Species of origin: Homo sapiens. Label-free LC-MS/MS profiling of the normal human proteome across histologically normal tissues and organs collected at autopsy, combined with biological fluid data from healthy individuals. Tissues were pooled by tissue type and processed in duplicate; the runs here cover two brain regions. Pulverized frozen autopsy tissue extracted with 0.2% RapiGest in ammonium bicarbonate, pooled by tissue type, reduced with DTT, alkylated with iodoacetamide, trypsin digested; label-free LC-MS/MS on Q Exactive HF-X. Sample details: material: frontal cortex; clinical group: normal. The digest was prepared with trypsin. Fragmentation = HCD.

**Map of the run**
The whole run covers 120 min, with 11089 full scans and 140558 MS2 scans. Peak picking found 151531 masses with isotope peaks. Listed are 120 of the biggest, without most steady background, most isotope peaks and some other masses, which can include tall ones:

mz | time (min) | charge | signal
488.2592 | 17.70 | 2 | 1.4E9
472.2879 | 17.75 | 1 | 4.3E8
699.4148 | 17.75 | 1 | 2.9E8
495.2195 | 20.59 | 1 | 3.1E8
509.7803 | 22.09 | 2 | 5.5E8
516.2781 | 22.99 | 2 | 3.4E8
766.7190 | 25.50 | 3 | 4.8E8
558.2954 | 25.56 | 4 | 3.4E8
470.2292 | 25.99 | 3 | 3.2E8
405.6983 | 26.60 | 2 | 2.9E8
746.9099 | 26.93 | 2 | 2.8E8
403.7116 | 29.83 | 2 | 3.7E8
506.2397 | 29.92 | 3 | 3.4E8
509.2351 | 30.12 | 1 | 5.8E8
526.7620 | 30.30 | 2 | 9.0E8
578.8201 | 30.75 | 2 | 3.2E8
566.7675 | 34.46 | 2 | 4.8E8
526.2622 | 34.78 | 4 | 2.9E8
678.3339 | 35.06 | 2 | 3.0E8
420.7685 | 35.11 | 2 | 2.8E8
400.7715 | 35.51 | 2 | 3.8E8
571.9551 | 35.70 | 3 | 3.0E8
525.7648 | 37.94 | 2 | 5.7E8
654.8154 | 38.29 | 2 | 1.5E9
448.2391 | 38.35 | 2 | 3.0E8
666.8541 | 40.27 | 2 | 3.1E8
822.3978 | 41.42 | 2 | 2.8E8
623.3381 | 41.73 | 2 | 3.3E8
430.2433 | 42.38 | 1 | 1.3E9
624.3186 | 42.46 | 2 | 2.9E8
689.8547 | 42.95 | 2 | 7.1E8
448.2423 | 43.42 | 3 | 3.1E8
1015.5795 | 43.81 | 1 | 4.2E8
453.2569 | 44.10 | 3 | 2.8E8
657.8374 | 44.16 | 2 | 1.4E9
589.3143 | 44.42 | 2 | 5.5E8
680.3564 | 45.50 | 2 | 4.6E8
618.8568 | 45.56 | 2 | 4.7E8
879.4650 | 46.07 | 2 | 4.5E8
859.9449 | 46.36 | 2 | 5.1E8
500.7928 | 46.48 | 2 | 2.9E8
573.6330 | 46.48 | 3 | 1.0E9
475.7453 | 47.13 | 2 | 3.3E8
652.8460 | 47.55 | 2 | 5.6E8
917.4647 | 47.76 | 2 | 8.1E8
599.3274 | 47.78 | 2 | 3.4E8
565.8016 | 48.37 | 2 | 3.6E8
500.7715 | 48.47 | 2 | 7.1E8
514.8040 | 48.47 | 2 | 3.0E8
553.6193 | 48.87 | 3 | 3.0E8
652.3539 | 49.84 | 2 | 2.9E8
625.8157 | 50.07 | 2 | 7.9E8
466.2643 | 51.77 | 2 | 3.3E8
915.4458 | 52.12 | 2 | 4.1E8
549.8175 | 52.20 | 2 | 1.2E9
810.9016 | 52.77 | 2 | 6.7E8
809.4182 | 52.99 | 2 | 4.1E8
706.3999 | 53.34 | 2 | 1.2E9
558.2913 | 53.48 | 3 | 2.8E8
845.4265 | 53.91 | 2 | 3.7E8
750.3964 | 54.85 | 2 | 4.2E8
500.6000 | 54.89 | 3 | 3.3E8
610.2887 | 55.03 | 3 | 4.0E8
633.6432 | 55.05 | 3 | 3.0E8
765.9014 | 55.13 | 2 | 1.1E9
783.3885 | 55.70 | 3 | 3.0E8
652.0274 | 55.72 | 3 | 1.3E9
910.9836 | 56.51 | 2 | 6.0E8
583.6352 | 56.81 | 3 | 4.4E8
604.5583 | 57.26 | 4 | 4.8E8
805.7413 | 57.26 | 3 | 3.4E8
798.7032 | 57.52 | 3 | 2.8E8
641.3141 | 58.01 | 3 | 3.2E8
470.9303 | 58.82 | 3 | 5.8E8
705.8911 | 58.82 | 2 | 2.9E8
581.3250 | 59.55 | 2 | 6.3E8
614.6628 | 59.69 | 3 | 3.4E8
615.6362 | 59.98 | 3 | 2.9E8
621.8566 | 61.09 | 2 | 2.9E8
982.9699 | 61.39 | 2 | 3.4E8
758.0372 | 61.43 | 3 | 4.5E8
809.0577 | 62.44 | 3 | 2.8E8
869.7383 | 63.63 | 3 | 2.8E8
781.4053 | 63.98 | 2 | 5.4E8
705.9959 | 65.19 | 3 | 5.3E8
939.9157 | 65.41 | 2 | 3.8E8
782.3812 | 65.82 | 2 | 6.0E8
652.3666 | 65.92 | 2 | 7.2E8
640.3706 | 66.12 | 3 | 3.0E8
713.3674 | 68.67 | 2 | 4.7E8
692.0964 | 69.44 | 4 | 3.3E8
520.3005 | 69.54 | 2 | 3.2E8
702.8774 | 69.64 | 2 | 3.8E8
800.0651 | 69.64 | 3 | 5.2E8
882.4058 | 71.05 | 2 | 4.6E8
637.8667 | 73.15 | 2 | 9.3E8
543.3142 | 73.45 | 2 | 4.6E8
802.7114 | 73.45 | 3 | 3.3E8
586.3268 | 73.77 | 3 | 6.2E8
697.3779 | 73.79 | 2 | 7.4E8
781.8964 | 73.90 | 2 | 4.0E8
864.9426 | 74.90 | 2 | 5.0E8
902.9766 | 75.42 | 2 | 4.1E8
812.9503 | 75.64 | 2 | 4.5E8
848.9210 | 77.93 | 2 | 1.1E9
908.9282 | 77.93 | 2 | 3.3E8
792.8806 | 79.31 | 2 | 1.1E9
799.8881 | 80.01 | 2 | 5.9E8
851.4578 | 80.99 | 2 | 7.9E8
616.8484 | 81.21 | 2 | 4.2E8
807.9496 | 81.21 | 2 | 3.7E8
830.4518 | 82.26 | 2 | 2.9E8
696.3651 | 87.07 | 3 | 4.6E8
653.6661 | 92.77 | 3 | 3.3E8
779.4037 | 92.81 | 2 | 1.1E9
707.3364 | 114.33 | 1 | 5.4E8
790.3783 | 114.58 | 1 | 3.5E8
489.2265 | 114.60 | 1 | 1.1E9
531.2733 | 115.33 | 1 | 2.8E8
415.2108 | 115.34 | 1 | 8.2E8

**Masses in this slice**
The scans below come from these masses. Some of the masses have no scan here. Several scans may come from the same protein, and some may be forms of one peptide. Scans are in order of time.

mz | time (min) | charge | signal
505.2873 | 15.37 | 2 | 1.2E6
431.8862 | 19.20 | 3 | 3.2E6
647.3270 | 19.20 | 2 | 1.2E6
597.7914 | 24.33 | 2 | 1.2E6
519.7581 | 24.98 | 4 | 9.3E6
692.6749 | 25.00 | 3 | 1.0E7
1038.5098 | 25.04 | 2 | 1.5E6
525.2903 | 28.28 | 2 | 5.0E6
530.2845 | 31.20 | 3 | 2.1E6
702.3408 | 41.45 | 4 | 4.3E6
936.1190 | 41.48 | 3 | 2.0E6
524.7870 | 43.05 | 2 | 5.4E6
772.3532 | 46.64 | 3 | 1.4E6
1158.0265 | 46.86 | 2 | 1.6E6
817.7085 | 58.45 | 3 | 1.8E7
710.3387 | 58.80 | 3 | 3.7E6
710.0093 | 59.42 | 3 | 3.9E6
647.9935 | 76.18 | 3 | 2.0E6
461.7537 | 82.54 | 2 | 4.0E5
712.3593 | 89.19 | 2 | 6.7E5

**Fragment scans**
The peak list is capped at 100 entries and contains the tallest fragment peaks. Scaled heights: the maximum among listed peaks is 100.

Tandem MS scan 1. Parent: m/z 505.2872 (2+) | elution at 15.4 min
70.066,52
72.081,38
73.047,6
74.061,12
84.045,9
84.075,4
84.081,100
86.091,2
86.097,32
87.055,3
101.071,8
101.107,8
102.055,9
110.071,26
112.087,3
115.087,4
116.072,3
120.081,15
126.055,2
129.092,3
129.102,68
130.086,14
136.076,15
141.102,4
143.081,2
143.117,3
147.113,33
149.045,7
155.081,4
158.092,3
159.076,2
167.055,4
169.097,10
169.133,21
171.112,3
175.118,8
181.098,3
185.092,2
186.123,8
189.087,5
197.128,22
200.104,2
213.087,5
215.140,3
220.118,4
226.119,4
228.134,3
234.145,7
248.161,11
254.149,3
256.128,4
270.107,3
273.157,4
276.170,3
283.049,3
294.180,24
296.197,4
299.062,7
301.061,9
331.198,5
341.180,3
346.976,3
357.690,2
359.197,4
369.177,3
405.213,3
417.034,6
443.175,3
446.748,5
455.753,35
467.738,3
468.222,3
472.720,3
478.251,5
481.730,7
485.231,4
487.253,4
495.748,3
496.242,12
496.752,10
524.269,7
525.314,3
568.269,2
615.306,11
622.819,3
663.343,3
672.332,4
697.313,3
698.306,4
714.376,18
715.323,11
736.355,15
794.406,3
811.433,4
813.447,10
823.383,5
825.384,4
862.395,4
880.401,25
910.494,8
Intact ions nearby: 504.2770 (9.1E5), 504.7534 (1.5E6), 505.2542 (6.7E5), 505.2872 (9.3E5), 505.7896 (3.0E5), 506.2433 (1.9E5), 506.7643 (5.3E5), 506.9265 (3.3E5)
Best candidate: VPVVHTETK, 99%
Source protein: Band 4.1-like protein 3 (EPB41L3, Q9Y2J2)
Peak assignments: 70.066 is immonium P, 72.081 is immonium V, 74.061 is immonium T, 84.045 is immonium E-H2O, 84.081 is immonium K-NH3, 101.107 is immonium K, 102.055 is immonium E, 110.071 is immonium H, 129.102 is y1-H2O, 130.086 is y1-NH3, 147.113 is y1, 169.133 is a2, 197.128 is b2, 248.161 is y2, 296.197 is b3, 357.690 is y6^2+, 446.748 is y8-H2O^2+, 455.753 is y8^2+, 478.251 is y4, 615.306 is y5, 663.343 is internal-PVVHTE, 714.376 is y6, 813.447 is y7, 910.494 is y8

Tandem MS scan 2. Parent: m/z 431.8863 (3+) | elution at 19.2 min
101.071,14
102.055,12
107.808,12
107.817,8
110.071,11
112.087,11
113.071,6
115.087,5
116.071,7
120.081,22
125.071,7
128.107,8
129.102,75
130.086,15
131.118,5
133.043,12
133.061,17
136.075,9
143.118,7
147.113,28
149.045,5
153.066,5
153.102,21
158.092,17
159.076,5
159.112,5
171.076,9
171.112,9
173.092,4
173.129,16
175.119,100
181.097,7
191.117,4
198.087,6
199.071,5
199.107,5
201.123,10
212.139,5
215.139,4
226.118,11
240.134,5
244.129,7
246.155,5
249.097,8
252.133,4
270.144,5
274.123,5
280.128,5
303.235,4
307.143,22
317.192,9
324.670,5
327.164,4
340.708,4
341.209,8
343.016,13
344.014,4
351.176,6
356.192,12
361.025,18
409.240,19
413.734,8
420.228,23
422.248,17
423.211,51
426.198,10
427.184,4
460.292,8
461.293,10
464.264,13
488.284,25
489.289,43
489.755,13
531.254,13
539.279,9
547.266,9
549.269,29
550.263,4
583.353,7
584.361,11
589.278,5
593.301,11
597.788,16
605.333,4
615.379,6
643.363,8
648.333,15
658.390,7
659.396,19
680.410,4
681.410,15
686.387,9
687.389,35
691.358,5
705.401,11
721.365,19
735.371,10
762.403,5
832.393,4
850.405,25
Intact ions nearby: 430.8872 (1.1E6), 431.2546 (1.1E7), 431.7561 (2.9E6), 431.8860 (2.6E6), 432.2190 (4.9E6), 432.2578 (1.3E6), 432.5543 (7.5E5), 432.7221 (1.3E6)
Best candidate: VTDKEQEFAAR, 99%
Source protein: Band 4.1-like protein 3 (EPB41L3, Q9Y2J2)
Peak assignments: 101.071 is immonium Q, 102.055 is immonium E, 112.087 is immonium R-NH3, 120.081 is immonium F, 158.092 is y1-NH3, 173.129 is a2, 175.119 is y1, 201.123 is b2, 246.155 is y2, 317.192 is y3, 351.176 is b6^2+, 464.264 is y4, 489.755 is y8^2+, 547.266 is y9^2+, 589.278 is y10-NH3^2+, 593.301 is y5, 597.788 is y10^2+, 721.365 is y6, 832.393 is y7-H2O, 850.405 is y7

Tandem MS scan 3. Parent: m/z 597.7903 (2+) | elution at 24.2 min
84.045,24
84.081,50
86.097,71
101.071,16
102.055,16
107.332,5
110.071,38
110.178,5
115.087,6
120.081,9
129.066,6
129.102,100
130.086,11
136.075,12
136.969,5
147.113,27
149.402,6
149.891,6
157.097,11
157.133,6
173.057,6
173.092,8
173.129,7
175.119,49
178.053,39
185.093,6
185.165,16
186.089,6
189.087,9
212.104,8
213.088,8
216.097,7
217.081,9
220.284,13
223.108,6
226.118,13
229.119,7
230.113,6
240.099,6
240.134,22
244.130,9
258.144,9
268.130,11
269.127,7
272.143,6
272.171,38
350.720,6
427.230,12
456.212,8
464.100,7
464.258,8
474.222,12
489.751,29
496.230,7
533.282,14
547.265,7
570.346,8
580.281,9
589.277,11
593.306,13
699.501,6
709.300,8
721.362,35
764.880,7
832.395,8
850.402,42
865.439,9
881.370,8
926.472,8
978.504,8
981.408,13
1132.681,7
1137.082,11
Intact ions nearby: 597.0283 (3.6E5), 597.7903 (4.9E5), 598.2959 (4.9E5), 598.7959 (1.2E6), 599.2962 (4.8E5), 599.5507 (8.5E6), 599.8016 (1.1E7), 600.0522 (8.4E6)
Relative to scan 2, this peptide measures about 99.07 Da lighter. Shared peaks include scan 2's y1, y4, y5, y6, y7, y8^2+ and y9^2+.
Best candidate: TDKEQEFAAR, 99%
Source protein: Band 4.1-like protein 3 (EPB41L3, Q9Y2J2)
Peak assignments: 84.045 is immonium E-H2O, 84.081 is immonium K-NH3, 101.071 is immonium Q, 102.055 is immonium E, 120.081 is immonium F, 175.119 is y1, 189.087 is a2, 217.081 is b2, 456.212 is b4-H2O, 464.258 is y4, 474.222 is b4, 489.751 is y8^2+, 547.265 is y9^2+, 589.277 is prec-NH3^2+, 593.306 is y5, 721.362 is y6, 832.395 is y7-H2O, 850.402 is y7, 978.504 is y8

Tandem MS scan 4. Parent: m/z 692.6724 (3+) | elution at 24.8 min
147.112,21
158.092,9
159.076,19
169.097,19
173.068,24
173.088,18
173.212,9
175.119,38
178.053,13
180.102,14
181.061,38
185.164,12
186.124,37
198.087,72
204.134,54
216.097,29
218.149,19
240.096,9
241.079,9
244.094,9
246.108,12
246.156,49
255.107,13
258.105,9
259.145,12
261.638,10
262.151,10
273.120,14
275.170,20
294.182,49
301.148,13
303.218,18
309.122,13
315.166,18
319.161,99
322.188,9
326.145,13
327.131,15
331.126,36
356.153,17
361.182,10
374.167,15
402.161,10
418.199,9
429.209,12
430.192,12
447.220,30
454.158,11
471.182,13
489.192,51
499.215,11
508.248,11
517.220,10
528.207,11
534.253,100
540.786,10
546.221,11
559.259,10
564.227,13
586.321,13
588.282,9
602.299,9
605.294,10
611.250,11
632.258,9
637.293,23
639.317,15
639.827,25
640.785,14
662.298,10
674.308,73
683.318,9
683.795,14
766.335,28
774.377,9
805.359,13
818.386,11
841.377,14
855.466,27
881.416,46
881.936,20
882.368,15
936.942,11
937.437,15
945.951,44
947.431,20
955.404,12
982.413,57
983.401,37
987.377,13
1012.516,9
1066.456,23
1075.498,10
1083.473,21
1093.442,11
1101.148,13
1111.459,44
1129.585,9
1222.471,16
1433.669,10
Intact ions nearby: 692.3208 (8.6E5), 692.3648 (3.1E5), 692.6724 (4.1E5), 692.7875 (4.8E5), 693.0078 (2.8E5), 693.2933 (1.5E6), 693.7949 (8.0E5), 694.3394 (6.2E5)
Best candidate: GKEGSALTEGAKEEGGEEVAK, 90%
Source protein: Band 4.1-like protein 3 (EPB41L3, Q9Y2J2)
Peak assignments: 147.112 is y1, 169.097 is b2-NH3, 186.124 is b2, 218.149 is y2, 315.166 is b3, 602.299 is y12^2+, 818.386 is y8, 881.416 is y18^2+, 936.942 is y19-H2O^2+, 937.437 is y19-NH3^2+, 945.951 is y19^2+, 947.431 is y9, 1129.585 is b12, 1433.669 is y14

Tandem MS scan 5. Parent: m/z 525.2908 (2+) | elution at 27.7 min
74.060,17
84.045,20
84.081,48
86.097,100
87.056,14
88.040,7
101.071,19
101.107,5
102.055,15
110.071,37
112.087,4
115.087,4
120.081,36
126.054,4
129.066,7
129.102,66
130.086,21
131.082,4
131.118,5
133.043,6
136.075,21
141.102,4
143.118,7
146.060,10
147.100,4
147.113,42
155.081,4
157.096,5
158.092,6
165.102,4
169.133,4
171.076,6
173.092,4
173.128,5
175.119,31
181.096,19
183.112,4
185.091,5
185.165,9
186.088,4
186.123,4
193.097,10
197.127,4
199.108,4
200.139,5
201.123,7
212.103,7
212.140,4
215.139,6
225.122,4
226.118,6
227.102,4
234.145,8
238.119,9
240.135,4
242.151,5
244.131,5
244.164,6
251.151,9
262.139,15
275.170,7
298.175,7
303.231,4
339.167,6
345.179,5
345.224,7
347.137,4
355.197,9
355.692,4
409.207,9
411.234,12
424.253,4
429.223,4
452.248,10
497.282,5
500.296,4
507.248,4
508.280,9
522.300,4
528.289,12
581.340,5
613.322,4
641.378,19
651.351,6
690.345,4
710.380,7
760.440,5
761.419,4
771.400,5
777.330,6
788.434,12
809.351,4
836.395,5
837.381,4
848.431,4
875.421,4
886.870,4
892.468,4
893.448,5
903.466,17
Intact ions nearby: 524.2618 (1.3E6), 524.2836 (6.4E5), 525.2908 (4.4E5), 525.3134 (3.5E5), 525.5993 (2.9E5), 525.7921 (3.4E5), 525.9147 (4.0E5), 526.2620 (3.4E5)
Best candidate: SRGQVLFDK, 99%
Source protein: Band 4.1-like protein 3 (EPB41L3, Q9Y2J2)
Peak assignments: 84.045 is immonium Q-NH3, 84.081 is immonium K-NH3, 86.097 is immonium L/I, 88.040 is immonium D, 101.071 is immonium Q, 101.107 is immonium K, 112.087 is immonium R-NH3, 120.081 is immonium F, 129.102 is y1-H2O, 130.086 is y1-NH3, 147.113 is y1, 244.131 is y2-H2O, 262.139 is y2, 409.207 is y3, 429.223 is b4, 500.296 is a5, 522.300 is y4, 528.289 is b5, 641.378 is b6, 760.440 is a7, 788.434 is b7, 903.466 is b8

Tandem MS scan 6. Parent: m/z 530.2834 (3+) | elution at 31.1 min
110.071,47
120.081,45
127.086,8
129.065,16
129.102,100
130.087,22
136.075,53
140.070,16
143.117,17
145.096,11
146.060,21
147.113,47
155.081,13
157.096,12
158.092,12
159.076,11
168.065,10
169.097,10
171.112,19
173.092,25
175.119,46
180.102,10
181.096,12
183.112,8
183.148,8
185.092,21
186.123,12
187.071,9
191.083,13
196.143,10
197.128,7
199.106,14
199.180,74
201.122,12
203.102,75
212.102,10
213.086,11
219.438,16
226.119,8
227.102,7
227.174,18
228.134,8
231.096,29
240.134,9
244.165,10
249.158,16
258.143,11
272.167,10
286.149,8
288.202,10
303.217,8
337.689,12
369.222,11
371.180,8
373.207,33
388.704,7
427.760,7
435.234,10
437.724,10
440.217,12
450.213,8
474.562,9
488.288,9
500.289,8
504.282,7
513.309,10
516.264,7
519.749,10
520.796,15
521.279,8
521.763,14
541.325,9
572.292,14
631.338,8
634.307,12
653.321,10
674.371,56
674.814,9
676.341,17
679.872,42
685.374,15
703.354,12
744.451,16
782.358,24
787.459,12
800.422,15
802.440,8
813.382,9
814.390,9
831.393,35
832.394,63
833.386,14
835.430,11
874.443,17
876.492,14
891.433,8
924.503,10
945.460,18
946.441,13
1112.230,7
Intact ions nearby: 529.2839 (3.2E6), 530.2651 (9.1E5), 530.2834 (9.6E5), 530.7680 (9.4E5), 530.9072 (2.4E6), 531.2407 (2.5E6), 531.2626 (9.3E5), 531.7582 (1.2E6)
Best candidate: TEPTVHHLPLSTEK, 90%
Source protein: Band 4.1-like protein 3 (EPB41L3, Q9Y2J2)
Peak assignments: 110.071 is immonium H, 129.102 is y1-H2O, 130.087 is y1-NH3, 147.113 is y1, 180.102 is y3-H2O^2+, 203.102 is a2, 213.086 is b2-H2O, 231.096 is b2, 258.143 is y2-H2O, 337.689 is y6^2+, 435.234 is internal-PTVH, 572.292 is internal-PTVHH, 674.371 is y6, 679.872 is y12^2+, 685.374 is internal-PTVHHL, 787.459 is y7, 924.503 is y8

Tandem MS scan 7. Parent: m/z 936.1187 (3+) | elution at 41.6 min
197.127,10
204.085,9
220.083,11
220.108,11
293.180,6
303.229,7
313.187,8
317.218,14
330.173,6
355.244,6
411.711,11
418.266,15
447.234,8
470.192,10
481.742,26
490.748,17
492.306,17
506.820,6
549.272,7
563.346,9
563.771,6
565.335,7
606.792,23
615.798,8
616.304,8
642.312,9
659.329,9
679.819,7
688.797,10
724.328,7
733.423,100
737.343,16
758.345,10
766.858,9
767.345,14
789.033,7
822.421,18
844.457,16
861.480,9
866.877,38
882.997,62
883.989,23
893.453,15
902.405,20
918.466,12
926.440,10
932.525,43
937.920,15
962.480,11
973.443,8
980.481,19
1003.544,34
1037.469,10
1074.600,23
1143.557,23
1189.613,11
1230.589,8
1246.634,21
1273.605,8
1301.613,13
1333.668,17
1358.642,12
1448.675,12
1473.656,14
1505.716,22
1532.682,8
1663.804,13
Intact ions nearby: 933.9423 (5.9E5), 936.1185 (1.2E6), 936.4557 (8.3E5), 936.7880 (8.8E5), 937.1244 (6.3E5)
Best candidate: RVVHASGDASYSAGDSGDAAAQPAFTGIK, 99%
Source protein: Band 4.1-like protein 3 (EPB41L3, Q9Y2J2)
Peak assignments: 317.218 is y3, 355.244 is b3, 411.711 is b8^2+, 418.266 is y4, 447.234 is b9^2+, 481.742 is b10-H2O^2+, 490.748 is b10^2+, 492.306 is b4, 563.346 is b5, 563.771 is b11-NH3^2+, 565.335 is y5, 606.792 is b12-H2O^2+, 615.798 is b12^2+, 616.304 is b12^2+ 13C, 642.312 is b13-H2O^2+, 679.819 is b14^2+, 733.423 is y7, 737.343 is b15^2+, 822.421 is b8, 844.457 is y8-NH3, 861.480 is y8, 866.877 is b18^2+, 893.453 is b9, 902.405 is b19^2+, 932.525 is y9, 937.920 is b20^2+, 962.480 is b10-H2O, 973.443 is b21^2+, 980.481 is b10, 1003.544 is y10, 1037.469 is b22^2+, 1074.600 is y11, 1143.557 is b11, 1189.613 is y12, 1230.589 is b12, 1246.634 is y13, 1301.613 is b13, 1333.668 is y14, 1358.642 is b14, 1448.675 is y15, 1473.656 is b15, 1505.716 is y16, 1663.804 is y18

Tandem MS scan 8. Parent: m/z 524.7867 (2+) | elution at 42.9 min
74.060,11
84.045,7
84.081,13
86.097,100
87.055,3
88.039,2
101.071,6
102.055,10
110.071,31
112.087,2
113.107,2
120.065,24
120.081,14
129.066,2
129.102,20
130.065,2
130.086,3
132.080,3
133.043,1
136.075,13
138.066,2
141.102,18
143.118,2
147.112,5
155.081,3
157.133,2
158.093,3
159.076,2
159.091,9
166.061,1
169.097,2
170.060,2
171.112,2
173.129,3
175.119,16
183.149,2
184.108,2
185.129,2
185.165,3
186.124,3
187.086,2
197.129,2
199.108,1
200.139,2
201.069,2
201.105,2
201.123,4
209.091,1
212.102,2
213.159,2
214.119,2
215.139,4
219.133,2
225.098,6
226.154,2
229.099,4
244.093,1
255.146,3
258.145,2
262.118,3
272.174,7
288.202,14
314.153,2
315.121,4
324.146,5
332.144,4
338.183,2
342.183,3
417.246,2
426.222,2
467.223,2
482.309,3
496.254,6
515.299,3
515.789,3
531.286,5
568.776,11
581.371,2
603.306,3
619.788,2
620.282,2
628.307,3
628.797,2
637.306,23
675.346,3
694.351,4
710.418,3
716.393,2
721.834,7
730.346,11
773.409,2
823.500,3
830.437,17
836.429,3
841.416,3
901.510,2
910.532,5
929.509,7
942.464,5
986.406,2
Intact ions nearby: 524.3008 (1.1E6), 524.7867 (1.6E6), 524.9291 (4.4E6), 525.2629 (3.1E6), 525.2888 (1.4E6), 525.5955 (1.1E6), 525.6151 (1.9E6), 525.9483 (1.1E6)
Best candidate: KPTEFIGGVT, 99%
Source protein: Band 4.1-like protein 3 (EPB41L3, Q9Y2J2)
Peak assignments: 74.060 is immonium T, 84.045 is immonium E-H2O, 84.081 is immonium K-NH3, 86.097 is immonium L/I, 102.055 is y1-H2O, 120.065 is y1, 120.081 is immonium F, 201.123 is y2-H2O, 214.119 is internal-GGV, 219.133 is y2, 226.154 is b2, 258.145 is y3-H2O, 515.789 is prec-H2O^2+, 603.306 is b5, 716.393 is b6, 773.409 is b7, 830.437 is b8, 901.510 is a9, 929.509 is b9

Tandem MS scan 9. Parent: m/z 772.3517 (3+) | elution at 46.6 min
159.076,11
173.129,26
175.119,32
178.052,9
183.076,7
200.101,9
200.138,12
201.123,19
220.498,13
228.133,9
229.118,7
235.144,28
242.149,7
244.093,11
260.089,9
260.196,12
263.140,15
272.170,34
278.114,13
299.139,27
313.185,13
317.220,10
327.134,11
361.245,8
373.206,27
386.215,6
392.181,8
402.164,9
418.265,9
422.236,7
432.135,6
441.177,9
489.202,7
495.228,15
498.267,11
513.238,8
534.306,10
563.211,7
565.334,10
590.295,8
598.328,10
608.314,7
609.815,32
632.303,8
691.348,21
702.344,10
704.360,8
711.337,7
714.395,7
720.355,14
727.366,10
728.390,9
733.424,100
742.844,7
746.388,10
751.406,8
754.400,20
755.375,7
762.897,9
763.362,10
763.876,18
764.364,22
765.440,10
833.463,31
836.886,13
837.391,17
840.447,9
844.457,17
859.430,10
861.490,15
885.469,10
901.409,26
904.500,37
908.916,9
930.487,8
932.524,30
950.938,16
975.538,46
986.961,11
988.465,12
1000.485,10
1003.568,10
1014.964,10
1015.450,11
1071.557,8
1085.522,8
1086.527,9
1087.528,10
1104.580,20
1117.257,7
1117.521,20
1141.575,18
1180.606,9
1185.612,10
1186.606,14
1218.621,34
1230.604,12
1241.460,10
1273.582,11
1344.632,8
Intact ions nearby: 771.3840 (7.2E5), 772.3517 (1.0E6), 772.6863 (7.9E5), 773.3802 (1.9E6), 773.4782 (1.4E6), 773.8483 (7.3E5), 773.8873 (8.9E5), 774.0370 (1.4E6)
Against scan 7, this peptide measures about 491.30 Da lighter. Recurring here: that scan's y3, y4, y5, y7, y8 and y9.
Best candidate: ASGDASYSAGDSGDAAAQPAFTGIK, 99%
Source protein: Band 4.1-like protein 3 (EPB41L3, Q9Y2J2)
Peak assignments: 159.076 is b2, 201.123 is y4-NH3^2+, 260.196 is y2, 317.220 is y3, 402.164 is b5, 418.265 is y4, 422.236 is y8-H2O^2+, 489.202 is b6, 565.334 is y5, 733.424 is y7, 844.457 is y8-NH3, 861.490 is y8, 932.524 is y9, 1003.568 is y10, 1241.460 is b14

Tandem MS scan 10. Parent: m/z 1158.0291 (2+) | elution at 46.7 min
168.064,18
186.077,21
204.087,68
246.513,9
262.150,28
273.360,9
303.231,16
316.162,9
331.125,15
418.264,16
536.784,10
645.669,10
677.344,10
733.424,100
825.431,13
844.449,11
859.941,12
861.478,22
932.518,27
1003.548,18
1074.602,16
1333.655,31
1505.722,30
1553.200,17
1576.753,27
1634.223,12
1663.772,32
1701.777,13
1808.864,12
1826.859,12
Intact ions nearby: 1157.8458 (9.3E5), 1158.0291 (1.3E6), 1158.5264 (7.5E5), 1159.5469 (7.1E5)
Same neutral mass as scan 9, in a different charge state and at about the same time. The peaks in common include that scan's y4, y7, y8, y9 and y10.
Best candidate: ASGDASYSAGDSGDAAAQPAFTGIK, 99%
Source protein: Band 4.1-like protein 3 (EPB41L3, Q9Y2J2)
Peak assignments: 316.162 is internal-PAF, 331.125 is b4, 418.264 is y4, 733.424 is y7, 844.449 is y8-NH3, 861.478 is y8, 932.518 is y9, 1003.548 is y10, 1074.602 is y11, 1333.655 is y14, 1505.722 is y16, 1576.753 is y17, 1663.772 is y18, 1808.864 is y19-H2O, 1826.859 is y19

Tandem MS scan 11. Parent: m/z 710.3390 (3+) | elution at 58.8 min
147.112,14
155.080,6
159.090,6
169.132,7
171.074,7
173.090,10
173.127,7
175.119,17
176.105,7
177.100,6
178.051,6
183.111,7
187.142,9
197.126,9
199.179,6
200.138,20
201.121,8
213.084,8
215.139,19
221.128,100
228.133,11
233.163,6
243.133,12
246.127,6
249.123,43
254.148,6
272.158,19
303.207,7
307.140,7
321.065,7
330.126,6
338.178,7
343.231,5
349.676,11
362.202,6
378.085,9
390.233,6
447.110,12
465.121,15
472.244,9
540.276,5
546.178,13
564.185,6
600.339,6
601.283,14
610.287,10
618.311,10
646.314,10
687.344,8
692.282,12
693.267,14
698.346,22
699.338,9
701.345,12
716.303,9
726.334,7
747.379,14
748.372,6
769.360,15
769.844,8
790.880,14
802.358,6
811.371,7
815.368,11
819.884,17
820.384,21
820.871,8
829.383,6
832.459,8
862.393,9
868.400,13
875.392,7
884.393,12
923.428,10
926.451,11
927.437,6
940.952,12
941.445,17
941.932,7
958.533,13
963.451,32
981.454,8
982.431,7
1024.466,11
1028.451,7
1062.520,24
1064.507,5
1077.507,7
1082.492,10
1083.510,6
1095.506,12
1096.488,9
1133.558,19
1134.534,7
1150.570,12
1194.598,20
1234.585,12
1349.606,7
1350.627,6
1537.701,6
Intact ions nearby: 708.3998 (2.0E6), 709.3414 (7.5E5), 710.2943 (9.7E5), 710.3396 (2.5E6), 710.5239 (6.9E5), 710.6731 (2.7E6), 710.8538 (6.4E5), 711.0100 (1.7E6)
Best candidate: TFLETSTDTAVTN[Deamidated]EWEKR, 98%
Source protein: Band 4.1-like protein 3 (EPB41L3, Q9Y2J2)
Peak assignments: 159.090 is immonium W, 175.119 is y1, 221.128 is a2, 249.123 is b2, 254.148 is internal-TAV-H2O, 272.158 is internal-TAV, 362.202 is b3, 747.379 is y5, 769.360 is y13^2+, 811.371 is y14-NH3^2+, 819.884 is y14^2+, 820.384 is y14^2+ 13C, 862.393 is y6, 875.392 is y15-H2O^2+, 884.393 is y15^2+, 940.952 is y16^2+, 963.451 is y7, 1062.520 is y8, 1133.558 is y9, 1234.585 is y10, 1537.701 is y13

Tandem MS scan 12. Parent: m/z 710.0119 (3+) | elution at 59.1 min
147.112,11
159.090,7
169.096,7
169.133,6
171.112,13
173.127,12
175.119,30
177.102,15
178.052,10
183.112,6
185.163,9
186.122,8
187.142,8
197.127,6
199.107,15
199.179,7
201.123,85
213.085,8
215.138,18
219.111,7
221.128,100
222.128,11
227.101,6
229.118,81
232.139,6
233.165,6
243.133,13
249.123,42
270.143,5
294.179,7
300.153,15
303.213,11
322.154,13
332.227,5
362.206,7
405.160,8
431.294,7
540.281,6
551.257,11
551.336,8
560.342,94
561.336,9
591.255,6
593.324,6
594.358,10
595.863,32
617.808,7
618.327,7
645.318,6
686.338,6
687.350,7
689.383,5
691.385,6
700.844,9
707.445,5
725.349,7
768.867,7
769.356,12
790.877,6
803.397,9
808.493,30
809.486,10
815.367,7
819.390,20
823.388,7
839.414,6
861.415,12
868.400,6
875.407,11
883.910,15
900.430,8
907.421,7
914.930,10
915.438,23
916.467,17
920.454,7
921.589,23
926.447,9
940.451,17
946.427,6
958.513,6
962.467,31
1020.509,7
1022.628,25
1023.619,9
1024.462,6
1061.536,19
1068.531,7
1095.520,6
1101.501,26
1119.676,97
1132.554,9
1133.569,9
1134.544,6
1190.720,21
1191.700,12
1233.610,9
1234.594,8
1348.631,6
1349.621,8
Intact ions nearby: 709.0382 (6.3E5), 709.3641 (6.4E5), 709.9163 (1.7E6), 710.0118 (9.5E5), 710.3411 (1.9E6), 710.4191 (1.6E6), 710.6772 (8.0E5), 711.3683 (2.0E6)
Compared with scan 11, this peptide measures about 0.98 Da lighter. The peaks in common include scan 11's b2, b3 and y1. Moved by the same mass, divided by the ion's charge: that scan's y6 to 861.415, y7 to 962.467, y8 to 1061.536, y10 to 1233.610, y13^2+ to 768.867.
Best candidate: TFLETSTDTAVTNEWEKR, 99%
Source protein: Band 4.1-like protein 3 (EPB41L3, Q9Y2J2)
Peak assignments: 159.090 is immonium W, 175.119 is y1, 221.128 is a2, 249.123 is b2, 303.213 is y2, 362.206 is b3, 405.160 is internal-TSTD, 618.327 is y4, 725.349 is y12^2+, 768.867 is y13^2+, 819.390 is y14^2+, 861.415 is y6, 875.407 is y15-NH3^2+, 883.910 is y15^2+, 940.451 is y16^2+, 962.467 is y7, 1061.536 is y8, 1233.610 is y10, 1348.631 is y11

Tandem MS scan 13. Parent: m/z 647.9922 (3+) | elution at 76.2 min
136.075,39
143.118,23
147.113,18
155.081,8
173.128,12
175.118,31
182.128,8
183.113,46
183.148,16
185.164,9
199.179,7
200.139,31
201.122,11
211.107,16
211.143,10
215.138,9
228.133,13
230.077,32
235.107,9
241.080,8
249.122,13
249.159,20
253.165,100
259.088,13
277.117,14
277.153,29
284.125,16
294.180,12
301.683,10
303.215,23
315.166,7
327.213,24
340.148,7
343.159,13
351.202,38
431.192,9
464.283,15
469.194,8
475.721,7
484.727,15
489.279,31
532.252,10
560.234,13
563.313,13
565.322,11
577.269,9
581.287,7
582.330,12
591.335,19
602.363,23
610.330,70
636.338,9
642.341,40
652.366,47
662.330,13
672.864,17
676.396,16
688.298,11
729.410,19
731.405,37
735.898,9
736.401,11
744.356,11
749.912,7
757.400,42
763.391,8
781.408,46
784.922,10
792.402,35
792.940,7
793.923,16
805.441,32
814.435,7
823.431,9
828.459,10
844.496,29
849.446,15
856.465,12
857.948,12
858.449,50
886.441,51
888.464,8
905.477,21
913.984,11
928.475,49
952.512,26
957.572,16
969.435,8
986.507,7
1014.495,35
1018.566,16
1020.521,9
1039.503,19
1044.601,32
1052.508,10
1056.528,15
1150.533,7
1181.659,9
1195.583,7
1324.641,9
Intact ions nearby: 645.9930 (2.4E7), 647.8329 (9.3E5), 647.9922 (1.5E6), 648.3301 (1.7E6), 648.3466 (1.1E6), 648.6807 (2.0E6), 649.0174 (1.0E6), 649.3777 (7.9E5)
Best candidate: [Carbamidomethyl]-IRPGEFEQFESTIGFK, 70%; or another sequence or form, 30%
Source protein: Band 4.1-like protein 3 (EPB41L3, Q9Y2J2), if the peptide is right
Peak assignments: 143.118 is a1, 147.113 is y1, 277.153 is y2-NH3, 284.125 is internal-PGE, 294.180 is y2, 327.213 is b2, 351.202 is y3, 431.192 is internal-PGEF, 464.283 is y4, 560.234 is internal-PGEFE, 581.287 is b9^2+, 610.330 is b5, 652.366 is y6, 757.400 is b6, 763.391 is y7-H2O, 781.408 is y7, 858.449 is a7, 886.441 is b7, 928.475 is y8, 986.507 is a8, 1014.495 is b8, 1039.503 is y9-NH3, 1056.528 is y9

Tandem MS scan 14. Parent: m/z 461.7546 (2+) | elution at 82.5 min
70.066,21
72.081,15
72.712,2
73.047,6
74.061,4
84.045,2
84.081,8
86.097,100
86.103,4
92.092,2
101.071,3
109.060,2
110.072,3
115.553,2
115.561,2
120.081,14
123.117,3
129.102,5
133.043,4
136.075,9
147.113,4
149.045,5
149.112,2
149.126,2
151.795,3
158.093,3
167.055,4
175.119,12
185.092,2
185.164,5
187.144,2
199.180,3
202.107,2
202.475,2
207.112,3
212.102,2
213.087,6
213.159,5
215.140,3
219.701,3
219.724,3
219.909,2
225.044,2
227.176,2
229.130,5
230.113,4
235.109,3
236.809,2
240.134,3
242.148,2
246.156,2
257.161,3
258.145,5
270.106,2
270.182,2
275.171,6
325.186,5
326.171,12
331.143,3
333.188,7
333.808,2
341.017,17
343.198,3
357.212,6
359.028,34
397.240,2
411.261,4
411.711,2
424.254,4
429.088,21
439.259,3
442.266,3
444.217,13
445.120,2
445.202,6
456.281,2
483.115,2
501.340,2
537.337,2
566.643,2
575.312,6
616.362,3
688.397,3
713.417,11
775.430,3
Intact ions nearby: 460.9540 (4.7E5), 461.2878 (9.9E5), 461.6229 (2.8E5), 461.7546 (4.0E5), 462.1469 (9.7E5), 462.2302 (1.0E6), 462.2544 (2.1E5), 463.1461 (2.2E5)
Best candidate: FSLLESAR, 99%
Source protein: Band 4.1-like protein 3 (EPB41L3, Q9Y2J2)
Peak assignments: 84.045 is immonium E-H2O, 86.097 is immonium L/I, 120.081 is immonium F, 158.093 is y1-NH3, 175.119 is y1, 207.112 is a2, 229.130 is y2-NH3, 235.109 is b2, 246.156 is y2, 333.188 is y3, 444.217 is y4-H2O, 445.202 is y4-NH3, 575.312 is y5, 688.397 is y6, 775.430 is y7

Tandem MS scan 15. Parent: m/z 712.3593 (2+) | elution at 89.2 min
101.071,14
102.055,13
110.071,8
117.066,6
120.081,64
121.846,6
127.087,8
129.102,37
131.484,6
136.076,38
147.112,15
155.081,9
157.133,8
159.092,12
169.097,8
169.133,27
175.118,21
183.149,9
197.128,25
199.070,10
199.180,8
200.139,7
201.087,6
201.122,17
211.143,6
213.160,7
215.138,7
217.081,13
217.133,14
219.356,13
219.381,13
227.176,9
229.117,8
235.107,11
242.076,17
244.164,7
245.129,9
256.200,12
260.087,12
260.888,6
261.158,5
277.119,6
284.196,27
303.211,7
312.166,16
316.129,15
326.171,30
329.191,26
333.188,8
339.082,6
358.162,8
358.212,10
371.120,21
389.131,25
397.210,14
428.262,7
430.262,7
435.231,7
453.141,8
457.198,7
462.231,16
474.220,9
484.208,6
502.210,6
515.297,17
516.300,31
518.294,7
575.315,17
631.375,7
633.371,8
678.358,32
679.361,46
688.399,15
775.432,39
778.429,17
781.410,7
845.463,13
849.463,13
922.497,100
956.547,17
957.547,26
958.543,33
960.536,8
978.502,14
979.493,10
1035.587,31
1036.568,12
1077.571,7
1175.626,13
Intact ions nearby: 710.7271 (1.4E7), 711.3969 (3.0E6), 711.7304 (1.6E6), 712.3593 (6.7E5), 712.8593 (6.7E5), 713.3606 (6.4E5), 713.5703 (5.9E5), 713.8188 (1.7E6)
Compared with scan 14, this peptide measures about 501.21 Da heavier. Recurring here: that scan's y1, y3, y5, y6 and y7.
Best candidate: DGSEIFSLLESAR, 99%
Source protein: Band 4.1-like protein 3 (EPB41L3, Q9Y2J2)
Peak assignments: 102.055 is immonium E, 120.081 is immonium F, 175.118 is y1, 242.076 is b3-H2O, 260.087 is b3, 333.188 is y3, 371.120 is b4-H2O, 389.131 is b4, 462.231 is y4, 474.220 is a5, 484.208 is b5-H2O, 502.210 is b5, 518.294 is y9^2+, 575.315 is y5, 688.399 is y6, 775.432 is y7, 922.497 is y8, 1035.587 is y9

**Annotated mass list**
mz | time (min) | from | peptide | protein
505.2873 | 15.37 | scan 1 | VPVVHTETK | EPB41L3
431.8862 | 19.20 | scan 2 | VTDKEQEFAAR | EPB41L3
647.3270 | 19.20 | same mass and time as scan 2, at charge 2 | VTDKEQEFAAR | EPB41L3
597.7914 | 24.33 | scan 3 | TDKEQEFAAR | EPB41L3
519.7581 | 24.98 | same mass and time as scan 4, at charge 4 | GKEGSALTEGAKEEGGEEVAK | EPB41L3
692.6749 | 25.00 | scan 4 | GKEGSALTEGAKEEGGEEVAK | EPB41L3
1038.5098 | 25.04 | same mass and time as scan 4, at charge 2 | GKEGSALTEGAKEEGGEEVAK | EPB41L3
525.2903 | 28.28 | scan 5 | SRGQVLFDK | EPB41L3
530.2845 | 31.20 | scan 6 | TEPTVHHLPLSTEK | EPB41L3
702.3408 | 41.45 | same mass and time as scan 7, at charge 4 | RVVHASGDASYSAGDSGDAAAQPAFTGIK | EPB41L3
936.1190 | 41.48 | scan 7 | RVVHASGDASYSAGDSGDAAAQPAFTGIK | EPB41L3
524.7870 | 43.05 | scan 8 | KPTEFIGGVT | EPB41L3
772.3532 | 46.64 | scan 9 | ASGDASYSAGDSGDAAAQPAFTGIK | EPB41L3
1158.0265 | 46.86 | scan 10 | ASGDASYSAGDSGDAAAQPAFTGIK | EPB41L3
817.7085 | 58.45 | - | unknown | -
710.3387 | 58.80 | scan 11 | TFLETSTDTAVTN[Deamidated]EWEKR | EPB41L3
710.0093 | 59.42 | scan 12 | TFLETSTDTAVTNEWEKR | EPB41L3
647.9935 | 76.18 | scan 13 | [Carbamidomethyl]-IRPGEFEQFESTIGFK (uncertain) | EPB41L3, if the peptide is right
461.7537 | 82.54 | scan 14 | FSLLESAR | EPB41L3
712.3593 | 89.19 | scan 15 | DGSEIFSLLESAR | EPB41L3

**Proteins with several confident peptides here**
- Scans 1, 2, 3, 4, 5, 6, 7, 8, 9, 10, 11, 12, 14 and 15: 12 peptides of Band 4.1-like protein 3 (EPB41L3, Q9Y2J2). These scans cover residues 62-72, 130-138, 741-758, 794-816, 837-850, 862-911 and 975-983 of its 1087 residues. Scan 13 may belong here too.